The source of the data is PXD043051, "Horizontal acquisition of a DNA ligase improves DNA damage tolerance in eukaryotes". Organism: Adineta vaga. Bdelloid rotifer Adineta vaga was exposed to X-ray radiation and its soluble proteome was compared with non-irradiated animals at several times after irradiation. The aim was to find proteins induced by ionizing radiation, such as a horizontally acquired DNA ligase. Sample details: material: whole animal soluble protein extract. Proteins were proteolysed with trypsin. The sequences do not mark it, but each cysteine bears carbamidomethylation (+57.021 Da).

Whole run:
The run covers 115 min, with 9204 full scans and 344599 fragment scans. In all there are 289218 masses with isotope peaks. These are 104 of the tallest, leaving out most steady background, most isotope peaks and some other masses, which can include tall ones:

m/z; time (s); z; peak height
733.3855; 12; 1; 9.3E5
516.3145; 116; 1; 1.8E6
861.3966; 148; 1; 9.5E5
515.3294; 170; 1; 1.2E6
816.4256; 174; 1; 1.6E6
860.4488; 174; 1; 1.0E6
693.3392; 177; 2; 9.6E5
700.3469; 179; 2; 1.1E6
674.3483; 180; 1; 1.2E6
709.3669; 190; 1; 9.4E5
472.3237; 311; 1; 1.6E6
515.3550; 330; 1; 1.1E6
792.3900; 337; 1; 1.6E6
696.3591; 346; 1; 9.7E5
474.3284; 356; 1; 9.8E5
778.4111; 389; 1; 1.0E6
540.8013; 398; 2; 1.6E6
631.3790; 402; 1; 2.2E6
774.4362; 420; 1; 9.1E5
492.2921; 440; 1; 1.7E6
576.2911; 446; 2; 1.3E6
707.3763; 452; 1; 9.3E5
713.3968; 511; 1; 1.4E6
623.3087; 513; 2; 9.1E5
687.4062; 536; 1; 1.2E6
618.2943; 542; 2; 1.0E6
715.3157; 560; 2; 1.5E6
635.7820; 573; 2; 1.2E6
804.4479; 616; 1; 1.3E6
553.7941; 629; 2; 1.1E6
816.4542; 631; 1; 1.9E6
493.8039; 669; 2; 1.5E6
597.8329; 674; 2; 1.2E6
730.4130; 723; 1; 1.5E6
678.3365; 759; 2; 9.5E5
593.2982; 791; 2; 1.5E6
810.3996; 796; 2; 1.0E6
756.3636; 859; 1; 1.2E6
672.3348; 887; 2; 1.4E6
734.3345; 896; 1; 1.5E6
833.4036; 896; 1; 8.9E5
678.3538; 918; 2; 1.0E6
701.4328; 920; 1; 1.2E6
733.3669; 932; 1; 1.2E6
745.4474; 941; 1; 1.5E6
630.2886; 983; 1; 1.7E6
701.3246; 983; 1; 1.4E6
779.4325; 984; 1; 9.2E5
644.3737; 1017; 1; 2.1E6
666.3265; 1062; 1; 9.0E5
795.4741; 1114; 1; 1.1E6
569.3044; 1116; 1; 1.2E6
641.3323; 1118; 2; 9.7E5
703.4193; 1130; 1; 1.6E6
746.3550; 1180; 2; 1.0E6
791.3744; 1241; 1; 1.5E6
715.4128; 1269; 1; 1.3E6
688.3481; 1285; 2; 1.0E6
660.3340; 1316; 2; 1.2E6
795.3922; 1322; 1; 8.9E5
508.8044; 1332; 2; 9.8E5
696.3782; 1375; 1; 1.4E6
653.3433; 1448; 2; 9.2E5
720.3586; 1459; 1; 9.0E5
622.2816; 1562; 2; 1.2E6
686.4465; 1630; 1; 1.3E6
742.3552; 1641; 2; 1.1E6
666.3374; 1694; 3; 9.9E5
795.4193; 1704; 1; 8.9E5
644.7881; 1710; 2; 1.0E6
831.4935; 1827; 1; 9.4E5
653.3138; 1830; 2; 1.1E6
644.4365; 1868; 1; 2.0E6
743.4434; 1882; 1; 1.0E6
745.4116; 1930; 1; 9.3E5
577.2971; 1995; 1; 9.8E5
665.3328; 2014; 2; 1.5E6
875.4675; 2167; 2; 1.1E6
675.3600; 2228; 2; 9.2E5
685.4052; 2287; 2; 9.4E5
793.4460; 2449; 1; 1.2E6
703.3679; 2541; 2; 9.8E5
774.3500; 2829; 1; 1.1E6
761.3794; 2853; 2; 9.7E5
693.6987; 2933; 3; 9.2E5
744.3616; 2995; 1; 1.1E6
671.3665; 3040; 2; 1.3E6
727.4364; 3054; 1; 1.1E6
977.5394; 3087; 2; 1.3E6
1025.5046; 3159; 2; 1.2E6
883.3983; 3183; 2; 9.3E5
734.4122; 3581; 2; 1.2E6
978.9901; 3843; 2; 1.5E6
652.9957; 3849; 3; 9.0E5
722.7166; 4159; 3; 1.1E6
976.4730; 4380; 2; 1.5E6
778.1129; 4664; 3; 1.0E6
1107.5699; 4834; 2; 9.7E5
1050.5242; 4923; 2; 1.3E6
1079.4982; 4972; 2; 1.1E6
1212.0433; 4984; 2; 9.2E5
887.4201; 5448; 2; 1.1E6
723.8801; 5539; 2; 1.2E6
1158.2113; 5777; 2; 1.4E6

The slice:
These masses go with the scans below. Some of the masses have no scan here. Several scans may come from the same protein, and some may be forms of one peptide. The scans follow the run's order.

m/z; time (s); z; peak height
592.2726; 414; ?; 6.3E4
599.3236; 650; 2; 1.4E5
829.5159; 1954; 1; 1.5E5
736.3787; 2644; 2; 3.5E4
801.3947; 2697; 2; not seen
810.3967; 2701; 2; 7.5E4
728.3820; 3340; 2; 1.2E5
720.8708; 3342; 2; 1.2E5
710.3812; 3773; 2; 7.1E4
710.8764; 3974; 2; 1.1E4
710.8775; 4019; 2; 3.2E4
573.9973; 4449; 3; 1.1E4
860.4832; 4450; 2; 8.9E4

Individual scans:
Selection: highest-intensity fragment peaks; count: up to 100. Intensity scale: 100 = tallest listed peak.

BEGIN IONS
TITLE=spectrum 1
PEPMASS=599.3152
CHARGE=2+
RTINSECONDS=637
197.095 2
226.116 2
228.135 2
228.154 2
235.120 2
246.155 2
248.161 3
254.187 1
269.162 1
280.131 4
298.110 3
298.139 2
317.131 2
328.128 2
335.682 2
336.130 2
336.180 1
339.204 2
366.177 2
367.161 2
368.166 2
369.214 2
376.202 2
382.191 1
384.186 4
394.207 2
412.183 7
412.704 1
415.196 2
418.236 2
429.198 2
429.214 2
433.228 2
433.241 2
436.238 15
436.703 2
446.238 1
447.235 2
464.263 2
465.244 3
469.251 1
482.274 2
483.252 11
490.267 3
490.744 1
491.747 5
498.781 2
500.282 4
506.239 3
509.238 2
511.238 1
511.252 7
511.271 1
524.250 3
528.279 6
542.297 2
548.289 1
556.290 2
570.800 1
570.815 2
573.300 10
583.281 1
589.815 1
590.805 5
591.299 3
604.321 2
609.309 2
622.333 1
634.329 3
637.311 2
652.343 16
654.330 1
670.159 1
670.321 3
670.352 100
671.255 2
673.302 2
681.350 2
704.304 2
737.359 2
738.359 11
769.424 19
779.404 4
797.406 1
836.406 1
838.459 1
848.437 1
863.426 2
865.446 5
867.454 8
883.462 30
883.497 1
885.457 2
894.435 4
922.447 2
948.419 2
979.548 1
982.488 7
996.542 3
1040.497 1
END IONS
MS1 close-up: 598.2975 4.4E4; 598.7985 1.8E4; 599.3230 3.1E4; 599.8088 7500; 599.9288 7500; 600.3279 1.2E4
Peptide: GGSLNVPHTSTK
Estimated confidence: 0.99
Could also be: nothing close
From: Uncharacterized protein (EDS130_LOCUS7289, A0A813WGQ9, Adineta ricciae)
Fragment annotation: 670.352 -> y6, 883.462 -> y8, 769.424 -> y7, 652.343 -> y6-18, 436.238 -> y4, 573.300 -> y5, 412.183 -> b5-17, 511.252 -> b6-17, 528.279 -> b6, 865.446 -> y8-18, 590.805 -> precursor-17^2+, 500.282 -> a6, 248.161 -> y2, 524.250 -> int PHTST, 490.267 -> y9-17^2+, 996.542 -> y9, 376.202 -> y7-18^2+, 235.120 -> int PH, 429.214 -> b5, 418.236 -> y4-18, 863.426 -> b9, 335.682 -> y6^2+, 542.297 -> y10^2+, 433.228 -> y8-18^2+, 228.135 -> int LN, 498.781 -> y9^2+, 570.800 -> y11^2+

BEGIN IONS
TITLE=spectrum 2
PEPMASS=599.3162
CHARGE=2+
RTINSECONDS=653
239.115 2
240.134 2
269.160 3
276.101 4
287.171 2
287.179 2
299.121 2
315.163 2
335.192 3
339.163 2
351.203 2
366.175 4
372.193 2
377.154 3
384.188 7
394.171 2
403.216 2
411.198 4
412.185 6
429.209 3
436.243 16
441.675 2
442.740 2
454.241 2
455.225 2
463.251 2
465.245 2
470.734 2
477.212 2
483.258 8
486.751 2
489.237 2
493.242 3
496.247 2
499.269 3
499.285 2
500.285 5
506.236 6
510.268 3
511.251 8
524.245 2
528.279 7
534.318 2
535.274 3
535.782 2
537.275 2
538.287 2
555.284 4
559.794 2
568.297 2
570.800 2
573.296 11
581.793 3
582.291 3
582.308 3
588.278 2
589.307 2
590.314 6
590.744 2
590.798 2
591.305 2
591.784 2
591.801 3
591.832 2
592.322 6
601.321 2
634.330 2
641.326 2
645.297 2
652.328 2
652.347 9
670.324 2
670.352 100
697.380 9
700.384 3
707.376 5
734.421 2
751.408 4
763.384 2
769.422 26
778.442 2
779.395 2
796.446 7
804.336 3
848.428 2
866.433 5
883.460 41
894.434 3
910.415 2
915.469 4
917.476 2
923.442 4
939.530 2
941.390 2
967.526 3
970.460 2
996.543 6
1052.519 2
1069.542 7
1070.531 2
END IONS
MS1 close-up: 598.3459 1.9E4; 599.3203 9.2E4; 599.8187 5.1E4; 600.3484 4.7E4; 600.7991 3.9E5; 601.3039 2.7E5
The same precursor as scan 1 and at about the same time. Recurring here: that scan's b6, y4, y5, y6, y7, y8, y9 and y11^2+.
Peptide: GGSLNVPHTSTK
Estimated confidence: 0.99
Could also be: nothing close
From: Uncharacterized protein (EDS130_LOCUS7289, A0A813WGQ9, Adineta ricciae)
Fragment annotation: 670.352 -> y6, 883.460 -> y8, 769.422 -> y7, 436.243 -> y4, 573.296 -> y5, 652.347 -> y6-18, 511.251 -> b6-17, 528.279 -> b6, 996.543 -> y9, 590.314 -> precursor-18^2+, 412.185 -> b5-17, 866.433 -> y8-17, 500.285 -> a6, 411.198 -> b5-18, 555.284 -> y5-18, 751.408 -> y7-18, 429.209 -> b5, 335.192 -> y3, 510.268 -> b6-18, 287.171 -> a4, 315.163 -> b4, 591.305 -> precursor-17^2+ isotope, 590.798 -> precursor-17^2+, 239.115 -> int HT, 570.800 -> y11^2+, 524.245 -> int PHTST

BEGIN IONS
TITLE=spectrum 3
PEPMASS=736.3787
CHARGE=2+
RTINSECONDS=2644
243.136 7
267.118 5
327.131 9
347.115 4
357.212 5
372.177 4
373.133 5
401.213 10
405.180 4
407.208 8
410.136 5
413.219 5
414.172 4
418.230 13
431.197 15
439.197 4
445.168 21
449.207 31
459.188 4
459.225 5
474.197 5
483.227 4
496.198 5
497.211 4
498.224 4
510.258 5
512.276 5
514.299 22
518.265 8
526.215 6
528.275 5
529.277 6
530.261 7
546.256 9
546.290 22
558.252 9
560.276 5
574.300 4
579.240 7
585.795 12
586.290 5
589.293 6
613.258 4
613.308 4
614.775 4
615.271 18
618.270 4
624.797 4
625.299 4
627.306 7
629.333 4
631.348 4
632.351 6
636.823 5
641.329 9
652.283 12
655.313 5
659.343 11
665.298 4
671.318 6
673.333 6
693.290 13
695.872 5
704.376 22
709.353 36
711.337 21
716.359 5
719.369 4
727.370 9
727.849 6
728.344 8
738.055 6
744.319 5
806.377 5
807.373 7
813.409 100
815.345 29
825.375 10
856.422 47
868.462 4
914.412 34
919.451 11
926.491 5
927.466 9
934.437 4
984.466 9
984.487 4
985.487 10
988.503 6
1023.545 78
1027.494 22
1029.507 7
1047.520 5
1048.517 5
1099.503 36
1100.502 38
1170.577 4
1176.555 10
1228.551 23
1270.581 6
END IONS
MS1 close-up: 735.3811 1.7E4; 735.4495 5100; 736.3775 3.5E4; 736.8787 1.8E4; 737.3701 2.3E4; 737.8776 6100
Peptide: ISTM(+15.99)PIPSDIPER
Estimated confidence: 0.99
Could also be: nothing close
From: Uncharacterized protein (EDS130_LOCUS7289, A0A813WGQ9, Adineta ricciae)
Fragment annotation: 813.409 -> y7, 1023.545 -> y9, 449.207 -> b4, 514.299 -> y4, 704.376 -> precursor-64^2+, 431.197 -> b4-18, 585.795 -> y10^2+, 659.343 -> b6, 401.213 -> y3, 546.256 -> b5, 727.370 -> precursor-18^2+, 641.329 -> b6-18, 518.265 -> a5, 407.208 -> y7^2+, 627.306 -> y11-18^2+, 671.318 -> y12-17^2+, 510.258 -> int PIPSD, 716.359 -> y6, 459.225 -> int TM(+15.99)PI, 512.276 -> y9^2+, 926.491 -> y8, 629.333 -> y5, 631.348 -> a6, 1170.577 -> y10

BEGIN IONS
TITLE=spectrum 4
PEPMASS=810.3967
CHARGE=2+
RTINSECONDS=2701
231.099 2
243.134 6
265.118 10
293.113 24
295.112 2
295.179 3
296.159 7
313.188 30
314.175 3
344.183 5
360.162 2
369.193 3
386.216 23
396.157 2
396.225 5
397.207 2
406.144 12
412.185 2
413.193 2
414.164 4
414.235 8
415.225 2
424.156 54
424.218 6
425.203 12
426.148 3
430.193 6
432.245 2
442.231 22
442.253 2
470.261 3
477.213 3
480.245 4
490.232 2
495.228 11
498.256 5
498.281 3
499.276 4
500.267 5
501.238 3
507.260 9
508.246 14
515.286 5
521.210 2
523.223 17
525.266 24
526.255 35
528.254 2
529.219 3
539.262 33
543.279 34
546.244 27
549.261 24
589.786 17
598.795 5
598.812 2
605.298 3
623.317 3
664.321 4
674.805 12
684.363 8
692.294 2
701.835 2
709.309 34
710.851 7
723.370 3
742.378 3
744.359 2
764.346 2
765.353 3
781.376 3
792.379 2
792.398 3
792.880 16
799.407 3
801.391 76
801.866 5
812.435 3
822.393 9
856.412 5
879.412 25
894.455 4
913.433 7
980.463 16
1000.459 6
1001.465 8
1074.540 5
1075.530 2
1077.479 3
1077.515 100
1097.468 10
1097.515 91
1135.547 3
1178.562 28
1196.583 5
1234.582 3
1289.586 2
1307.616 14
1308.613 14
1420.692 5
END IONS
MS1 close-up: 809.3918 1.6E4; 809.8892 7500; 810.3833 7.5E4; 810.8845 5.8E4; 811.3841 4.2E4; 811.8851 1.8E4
Peptide: QALETPTGIYCPNR
Estimated confidence: 0.99
Could also be: nothing close
From: Uncharacterized protein (EDS130_LOCUS7289, A0A813WGQ9, Adineta ricciae)
Fragment annotation: 1077.515 -> y9, 801.391 -> precursor-18^2+, 526.255 -> b5-17, 709.309 -> y5, 543.279 -> b5, 539.262 -> y9^2+, 313.188 -> b3, 1178.562 -> y10, 546.244 -> y4, 879.412 -> y7, 525.266 -> b5-18, 386.216 -> y3, 442.231 -> b4, 589.786 -> y10^2+, 980.463 -> y8, 1308.613 -> y11 isotope, 1307.616 -> y11, 425.203 -> b4-17, 822.393 -> y6, 414.235 -> a4, 710.851 -> y12^2+, 296.159 -> b3-17, 424.218 -> b4-18, 243.134 -> int LE, 1074.540 -> b10, 344.183 -> int LET, 1420.692 -> y12, 515.286 -> a5, 894.455 -> b9-17, 781.376 -> b8-17, 295.179 -> b3-18, 1234.582 -> b11, 723.370 -> b7-18, 369.193 -> y3-17, 529.219 -> y4-17, 1289.586 -> y11-18, 231.099 -> int ET
Likely interfering peptide: EYMVPSGGDWSVHR, 2+, precursor 810.37. Ions: 293.113 -> b2, 424.156 -> b3, 498.281 -> y4, 523.223 -> b4, 684.363 -> y5, 856.412 -> y7, 913.433 -> y8, 1000.459 -> y9, 1097.515 -> y10, 1196.583 -> y11

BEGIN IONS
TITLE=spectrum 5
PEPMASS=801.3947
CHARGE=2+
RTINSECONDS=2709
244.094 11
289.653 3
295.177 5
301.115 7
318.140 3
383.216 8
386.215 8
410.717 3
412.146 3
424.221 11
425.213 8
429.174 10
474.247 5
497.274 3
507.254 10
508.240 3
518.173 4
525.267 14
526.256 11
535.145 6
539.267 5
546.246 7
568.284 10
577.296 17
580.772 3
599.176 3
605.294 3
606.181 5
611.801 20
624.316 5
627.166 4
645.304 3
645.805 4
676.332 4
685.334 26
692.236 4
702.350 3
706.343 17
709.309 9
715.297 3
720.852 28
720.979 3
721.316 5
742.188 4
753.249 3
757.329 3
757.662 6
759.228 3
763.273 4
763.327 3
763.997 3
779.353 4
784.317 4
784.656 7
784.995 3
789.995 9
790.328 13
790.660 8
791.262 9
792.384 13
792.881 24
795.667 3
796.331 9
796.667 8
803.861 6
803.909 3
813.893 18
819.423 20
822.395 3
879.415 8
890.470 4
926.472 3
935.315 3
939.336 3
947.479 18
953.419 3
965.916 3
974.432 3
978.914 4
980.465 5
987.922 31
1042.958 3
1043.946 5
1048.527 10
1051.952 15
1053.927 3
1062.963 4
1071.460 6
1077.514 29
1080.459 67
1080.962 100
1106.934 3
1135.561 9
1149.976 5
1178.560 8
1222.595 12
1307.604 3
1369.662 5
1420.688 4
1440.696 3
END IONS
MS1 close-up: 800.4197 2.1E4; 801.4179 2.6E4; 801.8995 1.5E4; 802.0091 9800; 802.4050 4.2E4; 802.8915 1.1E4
Peptide: unidentified

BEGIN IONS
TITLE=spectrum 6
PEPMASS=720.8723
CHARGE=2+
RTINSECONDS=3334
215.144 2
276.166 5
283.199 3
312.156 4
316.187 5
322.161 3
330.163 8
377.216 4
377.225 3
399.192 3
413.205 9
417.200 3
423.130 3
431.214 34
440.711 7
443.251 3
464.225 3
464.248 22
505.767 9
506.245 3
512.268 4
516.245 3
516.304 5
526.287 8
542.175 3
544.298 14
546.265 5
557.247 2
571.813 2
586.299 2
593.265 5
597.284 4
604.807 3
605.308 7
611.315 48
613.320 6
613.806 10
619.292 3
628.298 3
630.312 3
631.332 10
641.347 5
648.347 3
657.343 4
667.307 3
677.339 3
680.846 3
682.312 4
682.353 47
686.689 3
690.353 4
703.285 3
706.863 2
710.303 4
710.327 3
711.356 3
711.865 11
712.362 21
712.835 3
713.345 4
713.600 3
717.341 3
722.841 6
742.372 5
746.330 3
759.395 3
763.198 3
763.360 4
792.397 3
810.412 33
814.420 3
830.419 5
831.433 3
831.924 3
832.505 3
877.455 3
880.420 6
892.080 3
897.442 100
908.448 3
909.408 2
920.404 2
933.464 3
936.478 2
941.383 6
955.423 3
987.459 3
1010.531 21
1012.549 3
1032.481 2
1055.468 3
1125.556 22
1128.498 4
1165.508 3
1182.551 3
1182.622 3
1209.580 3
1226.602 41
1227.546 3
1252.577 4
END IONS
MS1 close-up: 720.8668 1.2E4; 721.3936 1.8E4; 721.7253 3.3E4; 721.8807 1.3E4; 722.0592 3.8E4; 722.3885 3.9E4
Peptide: SITELSQAFSTTR
Estimated confidence: 0.95
Could also be: nothing close
From: Uncharacterized protein (EDS130_LOCUS7289, A0A813WGQ9, Adineta ricciae)
Fragment annotation: 897.442 -> y8, 611.315 -> y5, 682.353 -> y6, 431.214 -> b4, 810.412 -> y7, 464.248 -> y4, 1010.531 -> y9, 712.362 -> precursor-17^2+, 544.298 -> b5, 711.865 -> precursor-18^2+, 631.332 -> b6, 413.205 -> b4-18, 505.767 -> y9^2+, 526.287 -> b5-18, 440.711 -> y8-17^2+, 613.320 -> b6-18, 880.420 -> y8-17, 276.166 -> y2, 516.304 -> a5, 830.419 -> b8, 742.372 -> b7-17, 377.216 -> y3, 759.395 -> b7, 792.397 -> y7-18

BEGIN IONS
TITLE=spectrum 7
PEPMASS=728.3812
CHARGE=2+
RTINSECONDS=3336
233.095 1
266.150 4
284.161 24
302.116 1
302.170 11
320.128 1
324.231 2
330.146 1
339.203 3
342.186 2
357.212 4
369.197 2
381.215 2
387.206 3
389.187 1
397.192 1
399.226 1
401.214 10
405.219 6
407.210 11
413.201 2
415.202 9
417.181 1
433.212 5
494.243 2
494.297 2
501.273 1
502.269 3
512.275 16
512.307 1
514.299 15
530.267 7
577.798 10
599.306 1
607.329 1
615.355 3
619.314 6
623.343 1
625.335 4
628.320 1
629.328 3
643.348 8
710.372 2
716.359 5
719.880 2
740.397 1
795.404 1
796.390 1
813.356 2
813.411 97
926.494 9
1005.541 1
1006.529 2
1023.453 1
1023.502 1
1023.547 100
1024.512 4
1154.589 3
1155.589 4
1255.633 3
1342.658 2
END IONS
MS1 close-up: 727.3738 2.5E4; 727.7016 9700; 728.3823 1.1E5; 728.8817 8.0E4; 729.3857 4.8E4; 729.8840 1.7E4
Against scan 3, this peptide measures about 15.99 Da lighter. Recurring here: that scan's y4, y5, y6, y7, y7^2+, y8, y9 and y9^2+. Shifted by that mass, divided by the ion's charge: scan 3's b4 to 433.212, b5 to 530.267, b6 to 643.348, y10 to 1154.589, y10^2+ to 577.798.
Peptide: ISTMPIPSDIPER
Estimated confidence: 0.99
Could also be: nothing close
From: Uncharacterized protein (EDS130_LOCUS7289, A0A813WGQ9, Adineta ricciae)
Fragment annotation: 1023.547 -> y9, 813.411 -> y7, 284.161 -> b3-18, 512.275 -> y9^2+, 514.299 -> y4, 302.170 -> b3, 407.210 -> y7^2+, 577.798 -> y10^2+, 401.214 -> y3, 926.494 -> y8, 415.202 -> b4-18, 643.348 -> b6, 530.267 -> b5, 405.219 -> a4, 619.314 -> y11-18^2+, 433.212 -> b4, 716.359 -> y6, 625.335 -> b6-18, 1155.589 -> y10 isotope, 1154.589 -> y10, 1255.633 -> y11, 629.328 -> y5, 502.269 -> a5, 615.355 -> a6, 342.186 -> int MPI, 1342.658 -> y12, 413.201 -> int IPSD, 1006.529 -> y9-17, 417.181 -> int STMP, 233.095 -> int TM, 795.404 -> y7-18, 330.146 -> int TMP, 796.390 -> y7-17, 623.343 -> int PIPSDI, 628.320 -> y11^2+, 302.116 -> int STM-18, 740.397 -> b7, 1005.541 -> y9-18, 320.128 -> int STM

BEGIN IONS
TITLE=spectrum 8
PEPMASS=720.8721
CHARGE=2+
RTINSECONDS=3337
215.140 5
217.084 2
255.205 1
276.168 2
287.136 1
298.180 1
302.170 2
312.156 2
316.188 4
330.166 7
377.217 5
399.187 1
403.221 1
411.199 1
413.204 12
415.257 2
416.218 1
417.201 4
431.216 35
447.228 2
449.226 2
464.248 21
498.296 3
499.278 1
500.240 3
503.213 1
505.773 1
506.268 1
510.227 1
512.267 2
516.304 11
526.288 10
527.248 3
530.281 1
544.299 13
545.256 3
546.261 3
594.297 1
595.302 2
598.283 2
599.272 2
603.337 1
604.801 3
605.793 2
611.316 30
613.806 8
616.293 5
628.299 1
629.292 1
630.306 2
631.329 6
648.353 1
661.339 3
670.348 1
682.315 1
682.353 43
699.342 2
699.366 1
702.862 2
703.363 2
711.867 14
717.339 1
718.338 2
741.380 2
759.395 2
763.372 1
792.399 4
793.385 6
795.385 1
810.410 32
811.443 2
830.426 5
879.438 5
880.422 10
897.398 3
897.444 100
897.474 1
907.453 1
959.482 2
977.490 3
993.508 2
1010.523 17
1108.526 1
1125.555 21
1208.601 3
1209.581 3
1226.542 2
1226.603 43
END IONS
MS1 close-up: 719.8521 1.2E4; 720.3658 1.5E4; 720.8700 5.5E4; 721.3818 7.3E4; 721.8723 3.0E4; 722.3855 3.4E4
Same precursor as scan 6 and at about the same time. Recurring here: that scan's y3, y4, y5, y6, y7, y8, y9 and y9^2+.
Peptide: SITELSQAFSTTR
Estimated confidence: 0.99
Could also be: nothing close
From: Uncharacterized protein (EDS130_LOCUS7289, A0A813WGQ9, Adineta ricciae)
Fragment annotation: 897.444 -> y8, 682.353 -> y6, 431.216 -> b4, 810.410 -> y7, 611.316 -> y5, 464.248 -> y4, 1010.523 -> y9, 711.867 -> precursor-18^2+, 544.299 -> b5, 413.204 -> b4-18, 516.304 -> a5, 526.288 -> b5-18, 880.422 -> y8-17, 330.166 -> int ELS, 793.385 -> y7-17, 631.329 -> b6, 377.217 -> y3, 215.140 -> int IT, 879.438 -> y8-18, 830.426 -> b8, 792.399 -> y7-18, 977.490 -> b9, 759.395 -> b7, 302.170 -> b3, 993.508 -> y9-17, 741.380 -> b7-18, 449.226 -> y8^2+, 276.168 -> y2, 447.228 -> y4-17, 959.482 -> b9-18, 312.156 -> int ELS-18, 287.136 -> int SQA, 505.773 -> y9^2+, 403.221 -> a4, 603.337 -> a6, 594.297 -> y5-17

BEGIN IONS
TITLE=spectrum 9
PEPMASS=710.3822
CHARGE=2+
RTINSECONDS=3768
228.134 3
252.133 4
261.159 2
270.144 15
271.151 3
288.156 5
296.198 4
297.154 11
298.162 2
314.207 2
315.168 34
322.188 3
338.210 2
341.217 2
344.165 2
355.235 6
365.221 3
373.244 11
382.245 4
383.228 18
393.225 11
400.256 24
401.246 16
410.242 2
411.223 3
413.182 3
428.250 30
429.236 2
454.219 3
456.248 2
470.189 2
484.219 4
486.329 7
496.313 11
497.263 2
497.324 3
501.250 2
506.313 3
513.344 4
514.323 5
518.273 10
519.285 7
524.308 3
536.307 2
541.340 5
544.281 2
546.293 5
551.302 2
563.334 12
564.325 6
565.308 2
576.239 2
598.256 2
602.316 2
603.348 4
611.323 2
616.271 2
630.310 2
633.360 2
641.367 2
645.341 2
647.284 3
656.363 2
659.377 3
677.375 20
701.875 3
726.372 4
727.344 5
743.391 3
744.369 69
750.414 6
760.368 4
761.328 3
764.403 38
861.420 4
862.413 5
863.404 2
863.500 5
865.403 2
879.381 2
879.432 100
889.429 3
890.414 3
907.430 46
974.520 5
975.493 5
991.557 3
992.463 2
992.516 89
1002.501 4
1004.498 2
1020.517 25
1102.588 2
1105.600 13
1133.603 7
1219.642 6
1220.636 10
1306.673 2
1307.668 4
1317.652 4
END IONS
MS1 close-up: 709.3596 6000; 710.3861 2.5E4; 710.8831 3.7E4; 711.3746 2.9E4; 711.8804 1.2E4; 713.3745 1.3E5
Peptide: LSNIIDSNGLAFR
Estimated confidence: 0.99
Could also be: nothing close
From: Uncharacterized protein (EDS130_LOCUS7289, A0A813WGQ9, Adineta ricciae)
Fragment annotation: 879.432 -> y8, 992.516 -> y9, 764.403 -> y7, 315.168 -> b3, 428.250 -> b4, 400.256 -> a4, 677.375 -> y6, 1105.600 -> y10, 563.334 -> y5, 393.225 -> y3, 297.154 -> b3-18, 1219.642 -> y11, 974.520 -> y9-18, 862.413 -> y8-17, 975.493 -> y9-17, 541.340 -> b5, 513.344 -> a5, 726.372 -> b7-17, 861.420 -> y8-18, 322.188 -> y2, 524.308 -> b5-17, 701.875 -> precursor-17^2+, 411.223 -> b4-17, 743.391 -> b7, 506.313 -> y4, 228.134 -> int NI, 456.248 -> int NIID, 1306.673 -> y12, 341.217 -> int NII, 429.236 -> int IIDS, 410.242 -> b4-18, 656.363 -> b6

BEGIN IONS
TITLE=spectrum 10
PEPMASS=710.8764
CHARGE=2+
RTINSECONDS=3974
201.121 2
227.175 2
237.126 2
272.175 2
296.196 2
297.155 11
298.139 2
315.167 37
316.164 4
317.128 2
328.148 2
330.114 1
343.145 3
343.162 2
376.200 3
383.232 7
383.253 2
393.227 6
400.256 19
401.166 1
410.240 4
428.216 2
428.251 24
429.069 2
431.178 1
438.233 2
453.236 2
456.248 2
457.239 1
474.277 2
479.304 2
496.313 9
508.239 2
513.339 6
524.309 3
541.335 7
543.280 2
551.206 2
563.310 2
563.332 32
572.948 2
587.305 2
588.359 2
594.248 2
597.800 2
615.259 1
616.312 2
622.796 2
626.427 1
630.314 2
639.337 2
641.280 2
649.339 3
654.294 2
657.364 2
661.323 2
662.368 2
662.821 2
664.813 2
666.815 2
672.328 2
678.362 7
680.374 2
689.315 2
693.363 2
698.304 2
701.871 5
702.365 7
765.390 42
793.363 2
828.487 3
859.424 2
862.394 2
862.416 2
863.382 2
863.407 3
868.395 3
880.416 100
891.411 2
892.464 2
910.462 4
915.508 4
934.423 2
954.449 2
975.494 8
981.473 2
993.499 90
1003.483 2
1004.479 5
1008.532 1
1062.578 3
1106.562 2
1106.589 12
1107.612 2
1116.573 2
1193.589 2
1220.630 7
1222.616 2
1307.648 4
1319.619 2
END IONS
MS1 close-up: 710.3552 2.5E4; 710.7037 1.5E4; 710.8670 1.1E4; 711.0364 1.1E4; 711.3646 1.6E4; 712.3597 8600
Relative to scan 9, the neutral mass is about 0.99 Da heavier. Shared peaks include scan 9's b3, b4, b5, y3 and y5. Shifted by that mass: scan 9's y6 to 678.362, y7 to 765.390, y8 to 880.416, y9 to 993.499, y10 to 1106.589.
Peptide: LSNIIDSN(+0.98)GLAFR
Estimated confidence: 0.99
Could also be: nothing close
From: Uncharacterized protein (EDS130_LOCUS7289, A0A813WGQ9, Adineta ricciae)
Fragment annotation: 880.416 -> y8, 993.499 -> y9, 765.390 -> y7, 315.167 -> b3, 563.332 -> y5, 428.251 -> b4, 400.256 -> a4, 1106.589 -> y10, 297.155 -> b3-18, 975.494 -> y9-18, 678.362 -> y6, 702.365 -> precursor-17^2+, 541.335 -> b5, 1220.630 -> y11, 513.339 -> a5, 393.227 -> y3, 701.871 -> precursor-18^2+, 410.240 -> b4-18, 1307.648 -> y12, 376.200 -> y3-17, 524.309 -> b5-17, 227.175 -> int II, 863.382 -> y8-17, 639.337 -> b6-17, 298.139 -> b3-17, 862.416 -> y8-18, 456.248 -> int NIID, 201.121 -> b2, 661.323 -> y6-17, 431.178 -> int IDSN(+0.98)

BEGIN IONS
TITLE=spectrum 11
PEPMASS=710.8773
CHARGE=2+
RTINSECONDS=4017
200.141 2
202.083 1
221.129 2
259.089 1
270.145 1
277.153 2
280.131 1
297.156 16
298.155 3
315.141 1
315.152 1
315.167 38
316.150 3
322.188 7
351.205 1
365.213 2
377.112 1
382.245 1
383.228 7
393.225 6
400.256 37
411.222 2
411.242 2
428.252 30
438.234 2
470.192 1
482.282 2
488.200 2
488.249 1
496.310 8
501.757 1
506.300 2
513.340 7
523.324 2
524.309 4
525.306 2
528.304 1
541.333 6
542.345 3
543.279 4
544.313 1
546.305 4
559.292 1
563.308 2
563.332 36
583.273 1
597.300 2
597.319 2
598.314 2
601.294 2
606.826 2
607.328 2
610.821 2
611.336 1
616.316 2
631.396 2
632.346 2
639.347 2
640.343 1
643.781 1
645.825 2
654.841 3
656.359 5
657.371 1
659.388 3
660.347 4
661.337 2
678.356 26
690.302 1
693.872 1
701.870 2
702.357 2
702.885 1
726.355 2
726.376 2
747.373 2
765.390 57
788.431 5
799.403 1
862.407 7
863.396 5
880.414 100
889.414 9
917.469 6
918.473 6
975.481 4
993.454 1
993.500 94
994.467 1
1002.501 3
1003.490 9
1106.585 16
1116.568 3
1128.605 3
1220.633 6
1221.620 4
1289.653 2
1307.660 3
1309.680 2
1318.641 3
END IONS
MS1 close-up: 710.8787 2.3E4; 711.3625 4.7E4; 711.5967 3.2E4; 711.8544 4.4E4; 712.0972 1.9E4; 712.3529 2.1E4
Same precursor as scan 10. The peaks in common include scan 10's y5, y6, y7, y8, y9, y10, y11 and y12.
Peptide: LSNIIDSN(+0.98)GLAFR
Estimated confidence: 0.99
Could also be: nothing close
From: Uncharacterized protein (EDS130_LOCUS7289, A0A813WGQ9, Adineta ricciae)
Fragment annotation: 880.414 -> y8, 993.500 -> y9, 765.390 -> y7, 315.167 -> b3, 400.256 -> a4, 563.332 -> y5, 428.252 -> b4, 678.356 -> y6, 297.156 -> b3-18, 1106.585 -> y10, 513.340 -> a5, 322.188 -> y2, 862.407 -> y8-18, 541.333 -> b5, 393.225 -> y3, 1220.633 -> y11, 863.396 -> y8-17, 656.359 -> b6, 975.481 -> y9-18, 546.305 -> y5-17, 524.309 -> b5-17, 316.150 -> int IDS, 1307.660 -> y12, 701.870 -> precursor-18^2+, 702.357 -> precursor-17^2+, 661.337 -> y6-17, 645.825 -> y12-17^2+, 610.821 -> y11^2+, 726.376 -> b7-17, 411.222 -> b4-17, 747.373 -> y7-18, 523.324 -> b5-18, 1289.653 -> y12-18, 488.249 -> y9-18^2+, 202.083 -> int SN

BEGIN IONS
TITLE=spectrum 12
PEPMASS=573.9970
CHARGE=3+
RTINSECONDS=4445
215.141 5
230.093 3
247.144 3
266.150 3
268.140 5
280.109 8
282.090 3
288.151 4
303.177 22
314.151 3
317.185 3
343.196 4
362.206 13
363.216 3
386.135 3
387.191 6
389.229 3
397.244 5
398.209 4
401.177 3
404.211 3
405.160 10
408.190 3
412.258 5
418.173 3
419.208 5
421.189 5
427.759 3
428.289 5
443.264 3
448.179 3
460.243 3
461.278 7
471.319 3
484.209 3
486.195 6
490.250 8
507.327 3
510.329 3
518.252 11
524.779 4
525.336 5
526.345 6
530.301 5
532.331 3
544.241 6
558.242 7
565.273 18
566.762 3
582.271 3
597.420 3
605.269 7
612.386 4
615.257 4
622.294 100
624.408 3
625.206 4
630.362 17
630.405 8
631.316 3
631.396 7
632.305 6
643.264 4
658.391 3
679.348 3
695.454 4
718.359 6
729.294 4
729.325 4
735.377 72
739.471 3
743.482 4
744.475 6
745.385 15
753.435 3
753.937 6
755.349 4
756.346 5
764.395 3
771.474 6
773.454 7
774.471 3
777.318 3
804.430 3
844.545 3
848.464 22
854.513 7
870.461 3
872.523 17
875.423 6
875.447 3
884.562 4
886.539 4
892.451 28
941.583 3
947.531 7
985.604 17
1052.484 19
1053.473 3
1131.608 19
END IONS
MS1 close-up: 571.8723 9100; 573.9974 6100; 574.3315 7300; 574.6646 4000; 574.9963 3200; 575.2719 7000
Peptide: TLFVKPSVLLGFN(+0.98)QR
Estimated confidence: 0.95
Could also be: nothing close
From: Uncharacterized protein (EDS130_LOCUS7289, A0A813WGQ9, Adineta ricciae)
Fragment annotation: 622.294 -> y5, 735.377 -> y6, 303.177 -> y2, 848.464 -> y7, 1131.608 -> y10, 565.273 -> y4, 985.604 -> b9, 630.362 -> y11^2+, 872.523 -> b8, 362.206 -> b3, 947.531 -> y8, 461.278 -> b4, 773.454 -> b7, 605.269 -> y5-17, 854.513 -> b8-18, 718.359 -> y6-17, 215.141 -> b2, 412.258 -> int VKPS, 397.244 -> int PSVL, 448.179 -> int GFN(+0.98)Q, 510.329 -> int PSVLL, 753.435 -> y13^2+, 401.177 -> y3-17, 427.759 -> b8-18^2+, 247.144 -> int FV, 443.264 -> b4-18

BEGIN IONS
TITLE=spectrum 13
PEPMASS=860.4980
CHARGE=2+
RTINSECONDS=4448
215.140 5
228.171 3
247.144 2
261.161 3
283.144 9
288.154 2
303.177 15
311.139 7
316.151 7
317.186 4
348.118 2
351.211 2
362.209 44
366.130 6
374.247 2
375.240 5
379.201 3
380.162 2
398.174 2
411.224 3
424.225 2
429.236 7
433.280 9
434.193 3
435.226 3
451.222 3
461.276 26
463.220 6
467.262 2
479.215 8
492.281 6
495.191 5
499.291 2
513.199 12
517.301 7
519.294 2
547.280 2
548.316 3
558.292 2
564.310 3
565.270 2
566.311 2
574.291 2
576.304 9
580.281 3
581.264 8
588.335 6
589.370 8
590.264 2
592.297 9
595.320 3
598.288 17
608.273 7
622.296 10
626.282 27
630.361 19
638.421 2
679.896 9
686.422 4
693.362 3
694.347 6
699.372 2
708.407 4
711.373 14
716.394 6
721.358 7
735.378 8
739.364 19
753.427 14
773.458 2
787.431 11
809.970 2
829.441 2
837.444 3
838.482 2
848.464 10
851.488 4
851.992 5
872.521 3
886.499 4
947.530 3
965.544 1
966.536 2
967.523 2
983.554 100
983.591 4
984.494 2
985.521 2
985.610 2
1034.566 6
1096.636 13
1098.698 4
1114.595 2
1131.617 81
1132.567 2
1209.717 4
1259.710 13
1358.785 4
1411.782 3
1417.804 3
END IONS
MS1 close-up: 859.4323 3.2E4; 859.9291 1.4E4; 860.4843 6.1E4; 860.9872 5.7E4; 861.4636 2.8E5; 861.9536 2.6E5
Same neutral mass as scan 12, in a different charge state and at about the same time. Shared peaks include that scan's y4, y5, y6, y7, y8, y10, y11^2+ and y13^2+.
Peptide: TLFVKPSVLLGFN(+0.98)QR
Estimated confidence: 0.95
Could also be: nothing close
From: Uncharacterized protein (EDS130_LOCUS7289, A0A813WGQ9, Adineta ricciae)
Fragment annotation: 1131.617 -> y10, 362.209 -> b3, 461.276 -> b4, 630.361 -> y11^2+, 303.177 -> y2, 753.427 -> y13^2+, 1259.710 -> y11, 622.296 -> y5, 848.464 -> y7, 433.280 -> a4, 679.896 -> y12^2+, 589.370 -> b5, 735.378 -> y6, 1034.566 -> y9, 851.992 -> precursor-17^2+, 375.240 -> int FVK, 215.140 -> b2, 851.488 -> precursor-18^2+, 1358.785 -> y12, 686.422 -> b6, 1098.698 -> b10, 872.521 -> b8, 947.530 -> y8, 261.161 -> int LF, 228.171 -> int VK, 1417.804 -> b13, 566.311 -> y10^2+, 809.970 -> y14^2+, 565.270 -> y4, 985.610 -> b9, 773.458 -> b7, 247.144 -> int FV, 1114.595 -> y10-17

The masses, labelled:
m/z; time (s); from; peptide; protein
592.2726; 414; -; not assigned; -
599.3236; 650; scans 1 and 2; GGSLNVPHTSTK; Uncharacterized protein (A0A813WGQ9)
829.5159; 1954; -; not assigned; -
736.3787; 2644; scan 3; ISTM(+15.99)PIPSDIPER; Uncharacterized protein (A0A813WGQ9)
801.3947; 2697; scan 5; not assigned; -
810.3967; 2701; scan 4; QALETPTGIYCPNR; Uncharacterized protein (A0A813WGQ9)
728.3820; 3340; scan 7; ISTMPIPSDIPER; Uncharacterized protein (A0A813WGQ9)
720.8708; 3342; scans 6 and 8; SITELSQAFSTTR; Uncharacterized protein (A0A813WGQ9)
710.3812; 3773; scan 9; LSNIIDSNGLAFR; Uncharacterized protein (A0A813WGQ9)
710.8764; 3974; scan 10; LSNIIDSN(+0.98)GLAFR; Uncharacterized protein (A0A813WGQ9)
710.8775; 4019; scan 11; LSNIIDSN(+0.98)GLAFR; Uncharacterized protein (A0A813WGQ9)
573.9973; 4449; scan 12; TLFVKPSVLLGFN(+0.98)QR; Uncharacterized protein (A0A813WGQ9)
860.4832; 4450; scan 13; TLFVKPSVLLGFN(+0.98)QR; Uncharacterized protein (A0A813WGQ9)

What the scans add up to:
- Scans 1, 2, 3, 4, 6, 7, 8, 9, 10, 11, 12 and 13: 6 peptides of Uncharacterized protein (EDS130_LOCUS7289, A0A813WGQ9, Adineta ricciae). These scans cover residues 59-71, 127-141, 237-263, 561-573 and 587-598 of its 637 residues.